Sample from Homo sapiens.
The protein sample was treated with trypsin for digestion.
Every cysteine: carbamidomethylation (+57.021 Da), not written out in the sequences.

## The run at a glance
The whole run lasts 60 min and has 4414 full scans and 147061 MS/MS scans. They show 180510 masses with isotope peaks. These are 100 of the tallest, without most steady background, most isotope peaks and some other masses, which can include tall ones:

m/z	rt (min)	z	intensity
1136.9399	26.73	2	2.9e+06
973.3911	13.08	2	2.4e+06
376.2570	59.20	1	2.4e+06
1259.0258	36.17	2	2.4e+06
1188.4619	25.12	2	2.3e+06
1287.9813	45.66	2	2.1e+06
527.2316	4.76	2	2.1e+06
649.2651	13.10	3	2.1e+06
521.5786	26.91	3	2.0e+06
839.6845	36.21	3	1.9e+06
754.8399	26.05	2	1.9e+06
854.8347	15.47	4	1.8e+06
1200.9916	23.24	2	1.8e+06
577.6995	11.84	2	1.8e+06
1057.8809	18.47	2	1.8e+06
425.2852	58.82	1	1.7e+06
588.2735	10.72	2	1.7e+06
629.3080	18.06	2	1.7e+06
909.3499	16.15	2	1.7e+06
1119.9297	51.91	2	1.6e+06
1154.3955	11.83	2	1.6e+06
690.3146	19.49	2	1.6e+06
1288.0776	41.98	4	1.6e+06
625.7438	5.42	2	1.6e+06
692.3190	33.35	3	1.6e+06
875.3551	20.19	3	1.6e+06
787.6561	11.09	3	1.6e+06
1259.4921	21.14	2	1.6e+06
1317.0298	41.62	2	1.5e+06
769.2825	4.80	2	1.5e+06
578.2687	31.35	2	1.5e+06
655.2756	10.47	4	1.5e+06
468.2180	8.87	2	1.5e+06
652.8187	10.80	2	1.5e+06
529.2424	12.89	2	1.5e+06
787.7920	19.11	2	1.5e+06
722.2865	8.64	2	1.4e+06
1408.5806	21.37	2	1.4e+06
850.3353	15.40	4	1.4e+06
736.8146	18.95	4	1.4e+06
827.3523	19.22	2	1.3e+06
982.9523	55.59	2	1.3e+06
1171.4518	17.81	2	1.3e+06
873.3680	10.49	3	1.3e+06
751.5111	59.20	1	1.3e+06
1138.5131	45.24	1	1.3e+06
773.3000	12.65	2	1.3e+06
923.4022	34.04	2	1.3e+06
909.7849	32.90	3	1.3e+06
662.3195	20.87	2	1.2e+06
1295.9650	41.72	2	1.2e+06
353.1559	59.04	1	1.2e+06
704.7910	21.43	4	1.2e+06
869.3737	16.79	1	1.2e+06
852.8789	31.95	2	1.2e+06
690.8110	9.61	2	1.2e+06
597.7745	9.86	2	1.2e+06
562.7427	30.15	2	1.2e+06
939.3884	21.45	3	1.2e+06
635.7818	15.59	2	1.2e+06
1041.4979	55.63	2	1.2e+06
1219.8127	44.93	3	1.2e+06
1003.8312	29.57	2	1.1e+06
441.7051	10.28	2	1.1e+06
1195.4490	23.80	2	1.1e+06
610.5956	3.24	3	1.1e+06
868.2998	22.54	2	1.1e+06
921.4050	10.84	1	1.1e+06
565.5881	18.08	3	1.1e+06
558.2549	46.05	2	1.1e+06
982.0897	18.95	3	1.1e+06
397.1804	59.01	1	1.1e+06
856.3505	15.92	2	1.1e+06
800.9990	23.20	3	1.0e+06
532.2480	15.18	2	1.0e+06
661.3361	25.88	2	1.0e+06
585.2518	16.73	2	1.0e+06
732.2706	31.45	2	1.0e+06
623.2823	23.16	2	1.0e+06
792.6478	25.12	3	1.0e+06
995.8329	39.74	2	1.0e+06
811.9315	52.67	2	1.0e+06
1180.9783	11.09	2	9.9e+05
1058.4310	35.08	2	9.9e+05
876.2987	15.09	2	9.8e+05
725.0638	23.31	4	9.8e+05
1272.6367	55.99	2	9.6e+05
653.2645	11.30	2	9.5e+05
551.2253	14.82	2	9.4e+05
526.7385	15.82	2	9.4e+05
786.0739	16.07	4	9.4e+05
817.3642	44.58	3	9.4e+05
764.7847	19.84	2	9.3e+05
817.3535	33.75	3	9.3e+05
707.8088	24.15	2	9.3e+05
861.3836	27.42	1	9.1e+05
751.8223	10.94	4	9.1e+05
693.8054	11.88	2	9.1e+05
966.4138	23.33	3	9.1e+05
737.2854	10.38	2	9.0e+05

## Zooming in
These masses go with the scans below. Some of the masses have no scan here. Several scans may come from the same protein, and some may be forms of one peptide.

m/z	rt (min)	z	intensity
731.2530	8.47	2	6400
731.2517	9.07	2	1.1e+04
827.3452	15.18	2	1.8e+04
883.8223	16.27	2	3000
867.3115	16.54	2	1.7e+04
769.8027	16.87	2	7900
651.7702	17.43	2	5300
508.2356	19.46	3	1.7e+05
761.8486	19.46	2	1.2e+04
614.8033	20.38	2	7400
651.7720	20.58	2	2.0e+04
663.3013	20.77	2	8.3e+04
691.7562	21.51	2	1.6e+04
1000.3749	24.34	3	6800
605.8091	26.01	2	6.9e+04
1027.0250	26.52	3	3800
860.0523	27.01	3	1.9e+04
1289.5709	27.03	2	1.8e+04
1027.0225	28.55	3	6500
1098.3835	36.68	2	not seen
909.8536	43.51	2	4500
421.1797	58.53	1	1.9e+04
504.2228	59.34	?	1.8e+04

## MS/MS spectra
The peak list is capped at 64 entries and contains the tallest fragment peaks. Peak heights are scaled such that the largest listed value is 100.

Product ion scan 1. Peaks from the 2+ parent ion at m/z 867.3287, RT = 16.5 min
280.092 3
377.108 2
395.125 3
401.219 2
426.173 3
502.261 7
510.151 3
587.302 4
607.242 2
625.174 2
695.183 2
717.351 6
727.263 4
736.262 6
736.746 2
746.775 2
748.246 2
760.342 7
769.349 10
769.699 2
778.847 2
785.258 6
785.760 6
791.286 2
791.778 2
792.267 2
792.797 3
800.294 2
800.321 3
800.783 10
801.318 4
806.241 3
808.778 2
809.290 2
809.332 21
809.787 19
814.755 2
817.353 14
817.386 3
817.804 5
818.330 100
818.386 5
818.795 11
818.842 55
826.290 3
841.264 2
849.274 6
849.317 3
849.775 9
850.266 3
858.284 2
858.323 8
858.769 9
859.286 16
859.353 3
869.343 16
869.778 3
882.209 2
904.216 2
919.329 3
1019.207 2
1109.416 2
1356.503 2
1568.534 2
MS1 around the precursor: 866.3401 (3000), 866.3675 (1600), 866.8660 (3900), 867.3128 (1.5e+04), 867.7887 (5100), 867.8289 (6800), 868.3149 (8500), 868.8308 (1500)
Annotation: y3 at 401.219; b4 at 426.173; y4 at 502.261; y6 at 717.351; y13-NH3++ at 746.775; b8-H3PO4 at 806.241; prec-H3PO4++ at 818.330; prec-H2O++ at 858.323; b8 at 904.216; b9-H3PO4 at 919.329
Matches: {"HSNSS(ph)S(ph)GSLTNTPER": 0.30, "HSNSS(ph)SGS(ph)LTNTPER": 0.25, "HSNSSS(ph)GS(ph)LTNTPER": 0.20}
The fragments leave the site open.

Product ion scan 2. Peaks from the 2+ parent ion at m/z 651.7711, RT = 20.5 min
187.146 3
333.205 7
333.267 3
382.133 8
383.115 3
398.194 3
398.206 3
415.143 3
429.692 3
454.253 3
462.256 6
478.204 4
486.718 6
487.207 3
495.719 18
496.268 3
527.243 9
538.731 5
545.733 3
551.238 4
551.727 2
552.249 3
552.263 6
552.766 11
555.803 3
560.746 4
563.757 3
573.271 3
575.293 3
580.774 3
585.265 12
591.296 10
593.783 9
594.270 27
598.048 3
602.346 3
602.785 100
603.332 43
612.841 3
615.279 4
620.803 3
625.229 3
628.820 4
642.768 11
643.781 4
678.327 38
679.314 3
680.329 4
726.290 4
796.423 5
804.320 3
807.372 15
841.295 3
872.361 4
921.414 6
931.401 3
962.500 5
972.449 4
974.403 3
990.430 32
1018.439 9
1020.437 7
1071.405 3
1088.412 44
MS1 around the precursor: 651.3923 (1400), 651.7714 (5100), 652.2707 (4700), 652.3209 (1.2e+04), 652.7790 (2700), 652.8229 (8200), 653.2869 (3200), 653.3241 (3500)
Annotation: a2 at 187.146; b3 at 382.133; b4-H3PO4 at 398.206; y4 at 462.256; y9-H3PO4++ at 495.719; b5-H3PO4 at 527.243; y10-H3PO4++ at 552.263; y5 at 591.296; prec-H3PO4++ at 602.785; prec-H2O++ at 642.768; y6 at 678.327; y7 at 807.372; b7 at 841.295; b8-H3PO4 at 872.361; y8 at 921.414; y9-H3PO4 at 990.430; y9 at 1088.412
Matches: {"TLS(ph)NESEESVK": 0.99}

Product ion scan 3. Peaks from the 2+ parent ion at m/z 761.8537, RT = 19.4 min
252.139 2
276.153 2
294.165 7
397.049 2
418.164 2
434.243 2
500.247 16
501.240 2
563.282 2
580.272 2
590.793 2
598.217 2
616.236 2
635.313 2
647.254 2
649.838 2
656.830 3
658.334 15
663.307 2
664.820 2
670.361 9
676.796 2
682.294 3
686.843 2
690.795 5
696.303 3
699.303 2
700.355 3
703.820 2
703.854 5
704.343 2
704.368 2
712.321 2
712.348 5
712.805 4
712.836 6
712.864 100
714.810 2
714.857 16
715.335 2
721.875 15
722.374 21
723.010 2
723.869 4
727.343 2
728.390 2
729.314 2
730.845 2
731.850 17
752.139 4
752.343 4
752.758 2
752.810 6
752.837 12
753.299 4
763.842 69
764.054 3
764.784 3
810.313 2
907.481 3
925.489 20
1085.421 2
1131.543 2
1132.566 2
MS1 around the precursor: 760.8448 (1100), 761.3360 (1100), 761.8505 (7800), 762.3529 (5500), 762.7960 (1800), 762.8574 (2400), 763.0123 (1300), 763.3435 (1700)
Annotation: b2-H2O at 276.153; b2 at 294.165; b7-H2O++ at 418.164; b4-H3PO4 at 500.247; b4 at 598.217; y6 at 670.361; prec-H3PO4++ at 712.864; prec-H2O++ at 752.837; y9-H2O at 907.481; y9 at 925.489
Matches: {"HRHS(ph)PTGPPGFPR": 0.90}

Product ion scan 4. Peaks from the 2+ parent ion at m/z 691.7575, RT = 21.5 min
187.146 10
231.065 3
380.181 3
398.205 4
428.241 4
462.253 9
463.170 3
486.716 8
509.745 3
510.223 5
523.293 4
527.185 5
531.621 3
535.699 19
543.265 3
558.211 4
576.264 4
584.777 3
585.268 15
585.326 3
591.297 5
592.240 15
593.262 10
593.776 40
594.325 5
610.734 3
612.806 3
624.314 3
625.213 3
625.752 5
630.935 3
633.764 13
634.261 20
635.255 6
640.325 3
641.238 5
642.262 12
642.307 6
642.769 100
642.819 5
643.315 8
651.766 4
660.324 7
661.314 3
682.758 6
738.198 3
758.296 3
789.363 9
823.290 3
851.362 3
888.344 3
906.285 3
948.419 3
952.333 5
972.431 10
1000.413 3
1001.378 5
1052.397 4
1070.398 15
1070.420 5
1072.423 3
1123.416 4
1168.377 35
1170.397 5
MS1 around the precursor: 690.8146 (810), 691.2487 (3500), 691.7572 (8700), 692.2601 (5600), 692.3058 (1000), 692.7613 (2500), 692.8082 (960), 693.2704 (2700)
Relative to scan 2, the neutral mass is about 79.97 Da heavier. Recurring here: scan 2's y4 and y5. Shifted by that mass: that scan's y6 to 758.296, y8 to 1001.378, y9 to 1168.377.
Annotation: a2 at 187.146; b4-H3PO4 at 398.205; y4 at 462.253; y9-H3PO4++ at 535.699; y5 at 591.297; y10-H3PO4++ at 592.240; b5 at 625.213; y10++ at 641.238; prec-H3PO4++ at 642.769; y6-H3PO4 at 660.324; prec-H2O++ at 682.758; y6 at 758.296; y7-H3PO4 at 789.363; b7-H3PO4 at 823.290; b8-H3PO4 at 952.333; y8 at 1001.378; y9-H3PO4 at 1070.398; y9 at 1168.377
Matches: {"TLS(ph)NES(ph)EESVK": 0.99}

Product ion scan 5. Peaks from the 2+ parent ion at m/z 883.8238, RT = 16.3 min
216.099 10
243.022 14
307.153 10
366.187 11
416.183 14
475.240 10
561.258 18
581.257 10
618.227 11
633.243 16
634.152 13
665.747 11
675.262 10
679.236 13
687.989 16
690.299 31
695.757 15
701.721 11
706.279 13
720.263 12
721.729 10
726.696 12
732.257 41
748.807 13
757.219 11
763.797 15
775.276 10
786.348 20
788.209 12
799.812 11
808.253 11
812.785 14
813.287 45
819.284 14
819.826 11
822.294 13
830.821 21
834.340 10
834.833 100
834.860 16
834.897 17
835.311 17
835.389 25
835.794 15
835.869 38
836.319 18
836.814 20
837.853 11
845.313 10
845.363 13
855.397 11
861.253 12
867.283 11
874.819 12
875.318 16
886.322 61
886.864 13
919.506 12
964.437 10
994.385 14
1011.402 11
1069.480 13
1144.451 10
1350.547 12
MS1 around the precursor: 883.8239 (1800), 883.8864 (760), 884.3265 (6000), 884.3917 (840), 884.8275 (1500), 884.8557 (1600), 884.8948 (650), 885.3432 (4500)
Annotation: y4 at 561.258; y11-NH3++ at 679.236; y5 at 690.299; y13-H3PO4++ at 763.797; y13++ at 812.785; prec-H3PO4++ at 834.833; b8 at 861.253; prec-H2O++ at 874.819; prec-NH3++ at 875.318
Matches: {"AAYSGES(ph)DSEEEQER": 0.20, "AAYS(ph)GESDSEEEQER": 0.15}
The fragments leave the site open.

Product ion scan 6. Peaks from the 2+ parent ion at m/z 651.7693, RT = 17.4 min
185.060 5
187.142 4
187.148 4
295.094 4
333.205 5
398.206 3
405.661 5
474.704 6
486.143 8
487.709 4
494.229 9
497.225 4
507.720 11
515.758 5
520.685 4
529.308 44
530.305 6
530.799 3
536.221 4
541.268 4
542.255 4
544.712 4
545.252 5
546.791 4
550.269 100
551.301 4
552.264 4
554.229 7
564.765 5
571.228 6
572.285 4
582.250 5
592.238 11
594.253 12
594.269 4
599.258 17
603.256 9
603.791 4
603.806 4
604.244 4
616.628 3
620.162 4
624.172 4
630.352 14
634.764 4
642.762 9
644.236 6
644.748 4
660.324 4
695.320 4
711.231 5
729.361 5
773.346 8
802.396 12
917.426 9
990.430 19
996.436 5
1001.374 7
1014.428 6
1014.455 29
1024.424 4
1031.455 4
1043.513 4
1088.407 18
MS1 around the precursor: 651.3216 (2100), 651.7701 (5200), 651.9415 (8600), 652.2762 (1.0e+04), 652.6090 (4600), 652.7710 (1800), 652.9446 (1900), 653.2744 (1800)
Annotation: a2 at 187.142; b4-H2O at 398.206; y9++ at 544.712; b5 at 545.252; y10-H3PO4++ at 552.264; y10-H2O++ at 592.238; prec-H2O++ at 642.762; y6-H3PO4 at 660.324; y9-H3PO4 at 990.430; y8 at 1001.374; y9 at 1088.407
Matches: {"TLSNESEES(ph)VK": 0.55, "TLSNES(ph)EESVK": 0.35}
The fragments leave the site open.

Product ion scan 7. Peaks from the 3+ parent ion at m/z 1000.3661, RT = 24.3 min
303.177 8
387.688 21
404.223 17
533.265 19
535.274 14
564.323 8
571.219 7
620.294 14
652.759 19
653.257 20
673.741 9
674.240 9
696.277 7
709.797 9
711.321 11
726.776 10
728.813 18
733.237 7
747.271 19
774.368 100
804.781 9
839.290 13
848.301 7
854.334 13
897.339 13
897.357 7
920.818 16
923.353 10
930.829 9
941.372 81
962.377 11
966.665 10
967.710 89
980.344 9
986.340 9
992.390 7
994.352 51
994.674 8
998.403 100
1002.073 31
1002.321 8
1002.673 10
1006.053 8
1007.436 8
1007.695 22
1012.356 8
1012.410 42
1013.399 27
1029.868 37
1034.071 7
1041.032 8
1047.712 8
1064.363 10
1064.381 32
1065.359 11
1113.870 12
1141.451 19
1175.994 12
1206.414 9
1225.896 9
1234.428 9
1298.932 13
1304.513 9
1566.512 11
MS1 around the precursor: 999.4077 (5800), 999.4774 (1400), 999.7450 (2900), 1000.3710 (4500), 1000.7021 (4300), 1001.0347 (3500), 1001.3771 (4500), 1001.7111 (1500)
Annotation: y2 at 303.177; y7++ at 387.688; y3 at 404.223; y4 at 533.265; y10++ at 571.219; y5 at 620.294; y11++ at 652.759; y11++ iso1 at 653.257; b12-H2O++ at 673.741; b12-NH3++ at 674.240; y12++ at 696.277; b6 at 733.237; b13++ at 747.271; y7 at 774.368; b14++ at 804.781; b15-H2O++ at 839.290; b15++ at 848.301; y16++ at 897.339; b16-H2O++ at 920.818; y8-H2O at 923.353; y8 at 941.372; prec-H3PO4+++ at 967.710; b17++ at 994.352; y9 at 1012.410; b18++ at 1029.868; b19-H3PO4++ at 1064.381; y10 at 1141.451; b10 at 1206.414; y11 at 1304.513
Matches: {"HDYDDSSEEQSAEDSYEAS(ph)PGSETQR": 0.98}

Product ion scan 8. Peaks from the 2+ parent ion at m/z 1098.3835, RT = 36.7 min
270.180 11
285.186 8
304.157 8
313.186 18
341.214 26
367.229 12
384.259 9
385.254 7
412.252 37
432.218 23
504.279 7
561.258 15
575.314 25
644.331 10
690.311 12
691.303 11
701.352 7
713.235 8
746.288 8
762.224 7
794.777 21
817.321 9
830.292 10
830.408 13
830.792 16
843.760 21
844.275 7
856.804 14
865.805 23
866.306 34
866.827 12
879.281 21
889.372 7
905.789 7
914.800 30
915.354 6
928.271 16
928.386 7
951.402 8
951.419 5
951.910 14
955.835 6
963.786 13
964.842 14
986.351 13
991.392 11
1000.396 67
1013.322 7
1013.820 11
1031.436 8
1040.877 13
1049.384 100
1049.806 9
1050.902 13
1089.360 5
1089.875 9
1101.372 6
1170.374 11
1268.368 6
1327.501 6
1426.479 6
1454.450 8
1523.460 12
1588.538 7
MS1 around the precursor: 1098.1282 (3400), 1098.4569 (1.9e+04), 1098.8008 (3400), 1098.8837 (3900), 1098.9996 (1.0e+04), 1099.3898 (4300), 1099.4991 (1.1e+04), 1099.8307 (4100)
Annotation: b3 at 270.180; y2 at 304.157; b4 at 341.214; a5 at 384.259; b5 at 412.252; y3 at 432.218; y4 at 561.258; b6 at 575.314; b7-H3PO4 at 644.331; y5 at 690.311; b8-H3PO4 at 701.352; y12-H3PO4++ at 762.224; b9-H3PO4 at 830.408; y13-H3PO4++ at 843.760; y14-H3PO4++ at 879.281; y15-H3PO4++ at 914.800; y14++ at 928.271; b9 at 928.386; y15++ at 963.786; y7 at 986.351; y16++ at 1013.322; y16++ iso1 at 1013.820; prec-H3PO4++ at 1049.384; prec-H2O++ at 1089.360; prec-NH3++ at 1089.875; y8 at 1101.372; y9-H3PO4 at 1170.374; y9 at 1268.368; y11 at 1454.450; y12-H3PO4 at 1523.460
Matches: {"GLVAAYS(ph)GES(ph)DS(ph)EEEQER": 0.99}

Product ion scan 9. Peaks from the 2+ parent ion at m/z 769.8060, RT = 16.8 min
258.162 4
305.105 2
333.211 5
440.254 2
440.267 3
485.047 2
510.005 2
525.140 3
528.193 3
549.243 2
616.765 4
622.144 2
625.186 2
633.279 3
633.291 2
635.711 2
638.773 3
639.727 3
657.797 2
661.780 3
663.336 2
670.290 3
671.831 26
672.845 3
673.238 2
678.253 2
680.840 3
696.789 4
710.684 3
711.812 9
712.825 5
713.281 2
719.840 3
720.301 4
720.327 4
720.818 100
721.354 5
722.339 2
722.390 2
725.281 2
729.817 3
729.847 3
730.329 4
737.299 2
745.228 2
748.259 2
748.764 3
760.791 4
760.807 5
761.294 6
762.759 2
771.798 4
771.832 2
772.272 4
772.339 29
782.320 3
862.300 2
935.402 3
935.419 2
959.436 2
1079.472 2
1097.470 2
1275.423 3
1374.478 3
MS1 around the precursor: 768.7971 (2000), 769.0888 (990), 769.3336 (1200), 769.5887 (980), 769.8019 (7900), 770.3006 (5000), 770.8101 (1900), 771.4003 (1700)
Annotation: y3 at 333.211; b4-H3PO4 at 440.267; prec-H3PO4++ at 720.818; prec-H2O++ at 760.807; prec-NH3++ at 761.294; b10-H2O at 1275.423; b11-H2O at 1374.478
Matches: {"RTLS(ph)NES(ph)EESVK": 0.45, "RT(ph)LSNES(ph)EESVK": 0.10}
The fragments leave the site open.

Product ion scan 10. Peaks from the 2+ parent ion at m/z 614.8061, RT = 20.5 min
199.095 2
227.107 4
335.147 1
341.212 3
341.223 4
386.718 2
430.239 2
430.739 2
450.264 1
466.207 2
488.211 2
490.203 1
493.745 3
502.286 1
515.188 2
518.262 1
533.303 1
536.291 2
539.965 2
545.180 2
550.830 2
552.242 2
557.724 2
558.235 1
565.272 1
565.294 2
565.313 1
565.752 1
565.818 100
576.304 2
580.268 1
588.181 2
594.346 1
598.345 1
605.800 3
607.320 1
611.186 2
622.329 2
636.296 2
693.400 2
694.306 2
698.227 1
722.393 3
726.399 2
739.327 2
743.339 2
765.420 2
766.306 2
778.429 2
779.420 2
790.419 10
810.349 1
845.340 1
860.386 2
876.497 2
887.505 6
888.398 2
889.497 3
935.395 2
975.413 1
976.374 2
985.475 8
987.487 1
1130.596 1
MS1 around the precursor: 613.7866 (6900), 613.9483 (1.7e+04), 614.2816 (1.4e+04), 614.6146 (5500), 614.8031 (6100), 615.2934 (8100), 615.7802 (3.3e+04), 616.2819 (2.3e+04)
Annotation: y3 at 341.223; y4-H2O at 490.203; prec-H3PO4++ at 565.818; prec-H2O++ at 605.800; b6 at 622.329; y7-H3PO4 at 693.400; y6 at 694.306; b8-H3PO4 at 790.419; y9-H3PO4 at 887.505; b8 at 888.398; y9 at 985.475
Matches: {"SRPPPSVS(ph)PPK": 0.98}

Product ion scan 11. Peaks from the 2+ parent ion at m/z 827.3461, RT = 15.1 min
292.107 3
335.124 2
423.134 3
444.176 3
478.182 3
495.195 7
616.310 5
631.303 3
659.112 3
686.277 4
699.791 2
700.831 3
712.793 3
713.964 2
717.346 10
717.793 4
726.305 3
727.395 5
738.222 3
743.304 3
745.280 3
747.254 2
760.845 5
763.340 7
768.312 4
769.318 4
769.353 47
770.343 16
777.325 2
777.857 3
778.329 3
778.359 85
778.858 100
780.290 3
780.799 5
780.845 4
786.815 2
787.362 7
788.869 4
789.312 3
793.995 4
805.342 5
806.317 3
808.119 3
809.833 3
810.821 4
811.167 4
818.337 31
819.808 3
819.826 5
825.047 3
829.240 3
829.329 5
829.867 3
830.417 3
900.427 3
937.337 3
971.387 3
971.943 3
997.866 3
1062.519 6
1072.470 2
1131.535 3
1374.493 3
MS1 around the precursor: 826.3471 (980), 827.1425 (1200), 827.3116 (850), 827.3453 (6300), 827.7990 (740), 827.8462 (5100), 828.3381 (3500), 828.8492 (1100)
Annotation: b5-H3PO4 at 495.195; y5 at 616.310; y6 at 717.346; prec-H3PO4++ at 778.359; prec-H3PO4++ iso1 at 778.858; prec-H2O++ at 818.337; y8-NH3 at 900.427; b9 at 937.337
Matches: {"HSNSS(ph)SGSLTNTPER": 0.15, "HSNS(ph)SSGSLTNTPER": 0.10, "HSNSSS(ph)GSLTNTPER": 0.10, "HS(ph)NSSSGSLTNTPER": 0.10}
The fragments leave the site open.

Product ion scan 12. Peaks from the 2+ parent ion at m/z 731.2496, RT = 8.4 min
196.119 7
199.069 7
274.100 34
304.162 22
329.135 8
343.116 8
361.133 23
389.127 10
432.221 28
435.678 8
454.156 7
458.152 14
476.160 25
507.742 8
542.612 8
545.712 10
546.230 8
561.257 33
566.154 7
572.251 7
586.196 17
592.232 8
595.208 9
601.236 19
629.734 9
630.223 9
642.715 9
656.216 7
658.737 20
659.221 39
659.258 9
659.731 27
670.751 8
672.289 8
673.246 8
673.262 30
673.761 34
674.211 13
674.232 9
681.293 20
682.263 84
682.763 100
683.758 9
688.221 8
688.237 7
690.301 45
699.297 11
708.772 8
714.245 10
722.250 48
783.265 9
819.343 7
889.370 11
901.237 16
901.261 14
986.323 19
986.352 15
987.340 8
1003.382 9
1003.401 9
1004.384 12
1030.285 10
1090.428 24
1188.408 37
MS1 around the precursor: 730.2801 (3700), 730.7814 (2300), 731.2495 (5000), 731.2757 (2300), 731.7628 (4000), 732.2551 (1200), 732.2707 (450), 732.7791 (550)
Relative to scan 8, this peptide measures about 734.27 Da lighter. Shared peaks include that scan's y2, y3, y4, y5 and y7.
Annotation: b3 at 274.100; y2 at 304.162; b4-H2O at 343.116; b4 at 361.133; int. GESD at 389.127; y3 at 432.221; b5-H2O at 458.152; b5 at 476.160; y9-H3PO4++ at 545.712; y4 at 561.257; y9-NH3++ at 586.196; y10++ at 659.221; y5-H2O at 672.289; y5-NH3 at 673.262; b7-H3PO4 at 674.232; prec-H3PO4++ at 682.263; prec-H3PO4++ iso1 at 682.763; y5 at 690.301; prec-H2O++ at 722.250; y6 at 819.343; b8 at 901.237; y7 at 986.352; y8-H3PO4 at 1003.401; b9 at 1030.285; y9-H3PO4 at 1090.428; y9 at 1188.408
Matches: {"SGESDS(ph)EEEQER": 0.99}

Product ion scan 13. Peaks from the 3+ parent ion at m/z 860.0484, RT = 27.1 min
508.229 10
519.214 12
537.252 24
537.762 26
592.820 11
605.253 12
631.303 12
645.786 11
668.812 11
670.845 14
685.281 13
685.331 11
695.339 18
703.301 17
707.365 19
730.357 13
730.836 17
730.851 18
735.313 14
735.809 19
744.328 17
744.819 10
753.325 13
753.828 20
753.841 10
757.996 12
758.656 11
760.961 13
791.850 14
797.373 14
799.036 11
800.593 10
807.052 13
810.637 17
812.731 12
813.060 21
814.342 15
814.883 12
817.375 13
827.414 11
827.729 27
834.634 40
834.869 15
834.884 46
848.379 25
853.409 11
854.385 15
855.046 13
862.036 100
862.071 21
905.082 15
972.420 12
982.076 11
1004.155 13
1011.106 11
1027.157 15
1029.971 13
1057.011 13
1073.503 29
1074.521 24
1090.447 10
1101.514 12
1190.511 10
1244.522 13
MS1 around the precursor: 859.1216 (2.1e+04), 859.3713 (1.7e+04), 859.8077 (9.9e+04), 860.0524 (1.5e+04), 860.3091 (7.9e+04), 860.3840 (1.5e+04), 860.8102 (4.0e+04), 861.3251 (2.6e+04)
Annotation: y10++ at 537.252; y12++ at 631.303; b7 at 707.365; y14++ at 730.357; b15-H2O++ at 744.328; b15-NH3++ at 744.819; b15++ at 753.325; b15++ iso1 at 753.828; prec-H3PO4+++ at 827.414; prec-NH3+++ at 854.385; y10 at 1073.503
Matches: {"APKPPTDGSTS(ph)PTSTPSEDQEALGK": 0.35, "APKPPTDGS(ph)TSPTSTPSEDQEALGK": 0.10, "APKPPTDGST(ph)SPTSTPSEDQEALGK": 0.05}
The fragments leave the site open.

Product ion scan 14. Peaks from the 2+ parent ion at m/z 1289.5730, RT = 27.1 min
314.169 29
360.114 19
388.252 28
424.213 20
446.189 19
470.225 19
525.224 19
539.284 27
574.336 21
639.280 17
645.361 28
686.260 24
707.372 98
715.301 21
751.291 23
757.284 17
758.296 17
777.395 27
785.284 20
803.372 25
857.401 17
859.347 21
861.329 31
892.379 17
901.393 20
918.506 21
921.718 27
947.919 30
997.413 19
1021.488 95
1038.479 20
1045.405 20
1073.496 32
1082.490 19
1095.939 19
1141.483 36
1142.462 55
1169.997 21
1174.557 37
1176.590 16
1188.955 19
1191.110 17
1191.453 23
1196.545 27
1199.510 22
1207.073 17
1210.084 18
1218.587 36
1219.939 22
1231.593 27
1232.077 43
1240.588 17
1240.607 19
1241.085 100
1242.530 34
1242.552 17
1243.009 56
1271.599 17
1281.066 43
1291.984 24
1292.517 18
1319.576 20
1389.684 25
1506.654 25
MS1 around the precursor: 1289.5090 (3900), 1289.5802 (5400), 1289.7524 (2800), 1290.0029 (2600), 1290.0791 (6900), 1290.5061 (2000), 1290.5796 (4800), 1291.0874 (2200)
Annotation: int. EAL at 314.169; y4 at 388.252; b6-H2O at 574.336; y6 at 645.361; int. PSEDQE at 686.260; b7 at 707.372; b18-NH3++ at 901.393; b11-H3PO4 at 1021.488; y10 at 1073.496; b22-H3PO4++ at 1082.490; b21++ at 1095.939; y22++ at 1141.483; y11 at 1174.557; y23-H2O++ at 1196.545; b12-NH3 at 1199.510; prec-H3PO4++ at 1240.588; prec-NH3++ at 1281.066
Matches: {"APKPPTDGSTS(ph)PTSTPSEDQEALGK": 0.40, "APKPPTDGSTSPTS(ph)TPSEDQEALGK": 0.20, "APKPPTDGST(ph)SPTSTPSEDQEALGK": 0.15, "APKPPTDGS(ph)TSPTSTPSEDQEALGK": 0.10}
The fragments leave the site open.

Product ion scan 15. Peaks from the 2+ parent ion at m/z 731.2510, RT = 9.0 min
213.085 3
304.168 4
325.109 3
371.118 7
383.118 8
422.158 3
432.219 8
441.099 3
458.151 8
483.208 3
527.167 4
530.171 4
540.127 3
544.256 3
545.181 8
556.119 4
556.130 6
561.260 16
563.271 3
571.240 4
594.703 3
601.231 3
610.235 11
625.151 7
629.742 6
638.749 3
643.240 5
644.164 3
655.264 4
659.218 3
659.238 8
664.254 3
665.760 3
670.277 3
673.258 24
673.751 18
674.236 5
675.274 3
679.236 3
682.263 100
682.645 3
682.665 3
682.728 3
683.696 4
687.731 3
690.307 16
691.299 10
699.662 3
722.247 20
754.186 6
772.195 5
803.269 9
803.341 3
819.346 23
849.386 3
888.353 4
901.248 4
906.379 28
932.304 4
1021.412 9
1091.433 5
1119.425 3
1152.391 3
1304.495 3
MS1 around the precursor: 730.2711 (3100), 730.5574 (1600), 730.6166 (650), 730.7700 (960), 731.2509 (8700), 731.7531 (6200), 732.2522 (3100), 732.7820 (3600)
Same precursor as scan 12. A modification may sit on another residue here, which would move the fragments between the two sites. Recurring here: scan 12's b8, y3, y4, y5, y6 and y10++.
Annotation: y3 at 432.219; b4 at 441.099; b5-H3PO4 at 458.151; b6-H3PO4 at 545.181; b5 at 556.130; y4 at 561.260; y9++ at 594.703; y10-H3PO4++ at 610.235; b6-H2O at 625.151; y11-H3PO4++ at 638.749; y10++ at 659.218; b7-H3PO4 at 674.236; y11-NH3++ at 679.236; prec-H3PO4++ at 682.263; y11++ at 687.731; y5 at 690.307; prec-H2O++ at 722.247; b7-H2O at 754.186; b7 at 772.195; b8-H3PO4 at 803.269; y6 at 819.346; y7-H2O at 888.353; b8 at 901.248; y7 at 906.379; b9-H3PO4 at 932.304; y8 at 1021.412
Matches: {"SGES(ph)DSEEEQER": 0.99}

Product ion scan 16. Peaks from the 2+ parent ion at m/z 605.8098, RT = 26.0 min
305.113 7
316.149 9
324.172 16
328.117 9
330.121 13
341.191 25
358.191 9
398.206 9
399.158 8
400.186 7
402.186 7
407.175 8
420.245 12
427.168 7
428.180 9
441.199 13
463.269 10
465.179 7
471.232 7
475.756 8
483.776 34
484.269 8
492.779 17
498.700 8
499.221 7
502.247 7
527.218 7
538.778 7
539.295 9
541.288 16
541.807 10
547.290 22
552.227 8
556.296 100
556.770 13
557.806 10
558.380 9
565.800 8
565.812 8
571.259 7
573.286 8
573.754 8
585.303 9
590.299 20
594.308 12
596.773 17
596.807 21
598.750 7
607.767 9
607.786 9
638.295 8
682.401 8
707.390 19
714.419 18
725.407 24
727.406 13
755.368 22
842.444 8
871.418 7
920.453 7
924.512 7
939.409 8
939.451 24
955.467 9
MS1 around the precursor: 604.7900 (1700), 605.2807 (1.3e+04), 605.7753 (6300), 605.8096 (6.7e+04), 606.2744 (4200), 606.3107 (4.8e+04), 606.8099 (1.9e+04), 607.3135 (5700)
Annotation: nothing assigned
Matches: unidentified

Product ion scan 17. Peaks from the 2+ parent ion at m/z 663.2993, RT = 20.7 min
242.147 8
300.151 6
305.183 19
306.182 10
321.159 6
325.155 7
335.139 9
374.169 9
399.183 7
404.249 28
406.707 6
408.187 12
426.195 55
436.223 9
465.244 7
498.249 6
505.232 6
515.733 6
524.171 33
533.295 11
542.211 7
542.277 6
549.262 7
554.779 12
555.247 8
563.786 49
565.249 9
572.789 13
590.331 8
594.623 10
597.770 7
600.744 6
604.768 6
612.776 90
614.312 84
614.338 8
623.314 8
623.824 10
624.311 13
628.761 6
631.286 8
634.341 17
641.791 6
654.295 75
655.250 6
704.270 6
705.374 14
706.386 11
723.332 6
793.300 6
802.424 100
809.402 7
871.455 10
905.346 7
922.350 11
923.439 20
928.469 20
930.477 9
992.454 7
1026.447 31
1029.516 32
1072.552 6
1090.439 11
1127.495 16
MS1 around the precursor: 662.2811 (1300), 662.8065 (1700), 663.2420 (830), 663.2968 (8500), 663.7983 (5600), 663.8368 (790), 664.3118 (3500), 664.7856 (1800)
Annotation: b3 at 300.151; y3 at 305.183; int. PATE at 399.183; y4 at 404.249; b5-H3PO4 at 426.195; y9-H3PO4++ at 436.223; b5 at 524.171; y5 at 533.295; y11-H2O++ at 555.247; y12-H3PO4++ at 563.786; y12++ at 612.776; prec-H3PO4++ at 614.312; y6 at 634.341; prec-H2O++ at 654.295; y7 at 705.374; b8 at 793.300; y8 at 802.424; y9-H3PO4 at 871.455; b9 at 922.350; b10-H3PO4 at 923.439; y10-H3PO4 at 928.469; y10 at 1026.447; y11-H3PO4 at 1029.516; b11-H2O at 1090.439; y11 at 1127.495
Matches: {"TPTGS(ph)PATEVSAK": 0.99}

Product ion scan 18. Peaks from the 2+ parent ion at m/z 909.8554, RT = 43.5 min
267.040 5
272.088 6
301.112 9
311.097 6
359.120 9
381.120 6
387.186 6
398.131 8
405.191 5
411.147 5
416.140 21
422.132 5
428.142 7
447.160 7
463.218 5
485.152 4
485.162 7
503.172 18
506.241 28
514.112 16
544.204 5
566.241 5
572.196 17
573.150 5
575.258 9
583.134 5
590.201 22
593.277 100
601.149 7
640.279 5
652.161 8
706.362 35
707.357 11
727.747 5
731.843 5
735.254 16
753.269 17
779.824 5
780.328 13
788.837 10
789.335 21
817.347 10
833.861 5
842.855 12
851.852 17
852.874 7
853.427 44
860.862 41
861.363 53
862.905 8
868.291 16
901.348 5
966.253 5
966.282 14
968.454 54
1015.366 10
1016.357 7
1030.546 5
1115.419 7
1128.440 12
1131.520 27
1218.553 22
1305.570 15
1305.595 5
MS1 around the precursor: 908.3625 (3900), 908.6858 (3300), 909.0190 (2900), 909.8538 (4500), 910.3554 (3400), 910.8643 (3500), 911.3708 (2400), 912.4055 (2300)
Annotation: b4-H3PO4 at 301.112; y3-H2O at 387.186; y3 at 405.191; b5-H3PO4 at 416.140; int. DFLS at 463.218; b6-H3PO4 at 503.172; y4 at 506.241; b5 at 514.112; y5-H2O at 575.258; b6-H2O at 583.134; b7-H3PO4 at 590.201; y5 at 593.277; b6 at 601.149; y6 at 706.362; b8-H3PO4 at 753.269; y14-H3PO4++ at 788.837; y15-H3PO4++ at 817.347; y7 at 853.427; prec-H3PO4++ at 860.862; prec-H3PO4++ iso1 at 861.363; b9-H3PO4 at 868.291; prec-NH3++ at 901.348; b9 at 966.282; y8 at 968.454; b10-H3PO4 at 1015.366; b11-H3PO4 at 1128.440; y9 at 1131.520; y10 at 1218.553; y11 at 1305.595
Matches: {"SGSS(ph)DSSYDFLSTEEK": 0.55, "SGS(ph)SDSSYDFLSTEEK": 0.40}
The fragments leave the site open.

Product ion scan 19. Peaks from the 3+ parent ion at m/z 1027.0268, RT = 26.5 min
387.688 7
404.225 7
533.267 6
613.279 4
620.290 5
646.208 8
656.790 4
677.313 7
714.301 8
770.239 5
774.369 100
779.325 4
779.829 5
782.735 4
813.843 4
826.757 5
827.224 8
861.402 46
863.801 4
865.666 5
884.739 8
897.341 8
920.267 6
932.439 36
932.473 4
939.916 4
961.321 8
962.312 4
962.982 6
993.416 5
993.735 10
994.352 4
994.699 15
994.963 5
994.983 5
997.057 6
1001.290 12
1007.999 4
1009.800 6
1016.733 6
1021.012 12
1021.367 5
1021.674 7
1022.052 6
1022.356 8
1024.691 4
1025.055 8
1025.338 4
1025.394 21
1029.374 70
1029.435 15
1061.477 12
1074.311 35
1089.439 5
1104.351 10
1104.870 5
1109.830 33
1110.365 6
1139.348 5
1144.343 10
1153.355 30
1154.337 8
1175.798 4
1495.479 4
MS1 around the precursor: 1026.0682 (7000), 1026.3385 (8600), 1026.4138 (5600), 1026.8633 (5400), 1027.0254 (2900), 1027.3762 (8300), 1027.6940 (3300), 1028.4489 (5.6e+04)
Annotation: y7++ at 387.688; y3 at 404.225; y4 at 533.267; y5 at 620.290; b5 at 646.208; y6 at 677.313; y7 at 774.369; y15++ at 813.843; b13++ at 827.224; y8 at 861.402; b14++ at 884.739; y16++ at 897.341; y9 at 932.439; prec-H3PO4+++ at 994.352; b16++ at 1009.800; prec-H2O+++ at 1021.012; y10 at 1061.477; b17++ at 1074.311; b19-H3PO4++ at 1104.351; b18++ at 1109.830; b19-H2O++ at 1144.343; b19++ at 1153.355
Matches: {"HDYDDS(ph)SEEQS(ph)AEDSYEASPGSETQR": 0.25, "HDYDDSS(ph)EEQS(ph)AEDSYEASPGSETQR": 0.25, "HDYDDS(ph)S(ph)EEQSAEDSYEASPGSETQR": 0.20, "HDYDDS(ph)SEEQSAEDS(ph)YEASPGSETQR": 0.05}
The fragments leave the site open.

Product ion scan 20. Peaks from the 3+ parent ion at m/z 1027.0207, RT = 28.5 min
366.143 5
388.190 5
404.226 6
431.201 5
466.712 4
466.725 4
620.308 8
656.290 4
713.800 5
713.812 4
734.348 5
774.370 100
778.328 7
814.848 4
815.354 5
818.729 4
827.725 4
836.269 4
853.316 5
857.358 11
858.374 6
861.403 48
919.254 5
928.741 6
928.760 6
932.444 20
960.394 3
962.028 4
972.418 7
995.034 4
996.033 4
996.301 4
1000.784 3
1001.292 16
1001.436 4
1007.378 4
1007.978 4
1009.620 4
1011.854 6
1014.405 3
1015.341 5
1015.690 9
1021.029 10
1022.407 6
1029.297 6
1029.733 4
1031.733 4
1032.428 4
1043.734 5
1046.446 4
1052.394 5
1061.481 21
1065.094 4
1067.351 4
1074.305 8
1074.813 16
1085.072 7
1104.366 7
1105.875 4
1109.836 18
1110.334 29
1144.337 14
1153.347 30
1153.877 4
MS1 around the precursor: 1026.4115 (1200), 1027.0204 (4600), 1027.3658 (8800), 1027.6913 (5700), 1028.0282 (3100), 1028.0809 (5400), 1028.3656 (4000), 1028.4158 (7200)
Annotation: y3 at 404.226; y8++ at 431.201; y9++ at 466.725; y5 at 620.308; y7 at 774.370; y8 at 861.403; b15-H2O++ at 919.254; y9 at 932.444; b16-H2O++ at 1000.784; b16-NH3++ at 1001.292; prec-H2O+++ at 1021.029; b8 at 1029.297; y10 at 1061.481; b17++ at 1074.305; b17++ iso1 at 1074.813; b19-H3PO4++ at 1104.366; b18++ at 1109.836; b18++ iso1 at 1110.334; b19-H2O++ at 1144.337; b19++ at 1153.347
Matches: {"HDYDDS(ph)SEEQSAEDS(ph)YEASPGSETQR": 0.15, "HDYDDS(ph)SEEQS(ph)AEDSYEASPGSETQR": 0.15, "HDYDDSS(ph)EEQSAEDS(ph)YEASPGSETQR": 0.10, "HDYDDSS(ph)EEQS(ph)AEDSYEASPGSETQR": 0.10}
The fragments leave the site open.

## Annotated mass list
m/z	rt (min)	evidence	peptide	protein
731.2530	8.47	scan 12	SGESDS(ph)EEEQER	RBM10
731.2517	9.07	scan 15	SGES(ph)DSEEEQER	RBM10
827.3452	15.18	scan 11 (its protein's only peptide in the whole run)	HSNSS(ph)SGSLTNTPER (only a guess)	MFSD14B, if the peptide is right (rests on one peptide)
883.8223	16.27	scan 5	AAYSGES(ph)DSEEEQER (only a guess)	RBM10, if the peptide is right
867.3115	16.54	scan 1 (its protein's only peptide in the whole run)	HSNSS(ph)S(ph)GSLTNTPER (only a guess)	MFSD14B, if the peptide is right (rests on one peptide)
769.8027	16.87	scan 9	RTLS(ph)NES(ph)EESVK (only a guess)	KDM2B, if the peptide is right
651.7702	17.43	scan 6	TLSNESEES(ph)VK (site uncertain)	KDM2B
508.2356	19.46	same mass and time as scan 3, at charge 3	HRHS(ph)PTGPPGFPR	RBM10
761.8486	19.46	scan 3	HRHS(ph)PTGPPGFPR	RBM10
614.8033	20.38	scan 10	SRPPPSVS(ph)PPK	KDM2B
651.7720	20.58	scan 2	TLS(ph)NESEESVK	KDM2B
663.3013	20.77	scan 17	TPTGS(ph)PATEVSAK	KDM2B
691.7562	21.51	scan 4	TLS(ph)NES(ph)EESVK	KDM2B
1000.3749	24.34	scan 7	HDYDDSSEEQSAEDSYEAS(ph)PGSETQR	RBM10
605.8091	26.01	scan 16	unknown	-
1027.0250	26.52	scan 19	HDYDDS(ph)SEEQS(ph)AEDSYEASPGSETQR (only a guess)	RBM10, if the peptide is right
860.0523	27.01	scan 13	APKPPTDGSTS(ph)PTSTPSEDQEALGK (only a guess)	KDM2B, if the peptide is right
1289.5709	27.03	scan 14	APKPPTDGSTS(ph)PTSTPSEDQEALGK (site uncertain)	KDM2B
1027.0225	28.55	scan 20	HDYDDS(ph)SEEQSAEDS(ph)YEASPGSETQR (only a guess)	RBM10, if the peptide is right
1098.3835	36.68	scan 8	GLVAAYS(ph)GES(ph)DS(ph)EEEQER	RBM10
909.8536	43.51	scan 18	SGSS(ph)DSSYDFLSTEEK (site uncertain)	SARG
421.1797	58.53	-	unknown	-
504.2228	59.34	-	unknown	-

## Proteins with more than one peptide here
- Scans 2, 4, 6, 10, 14 and 17: 4 peptides of Lysine-specific demethylase 2B (KDM2B, Q8NHM5). These scans cover residues 435-459, 472-482, 493-505 and 1024-1034 of its 1336 residues. Scans 9 and 13 may belong here too.
- Scans 3, 7, 8, 12 and 15: 4 peptides of RNA-binding protein 10 (RBM10, P98175). These scans cover residues 55-80, 86-98 and 727-744 of its 930 residues. Scans 5, 19 and 20 may belong here too.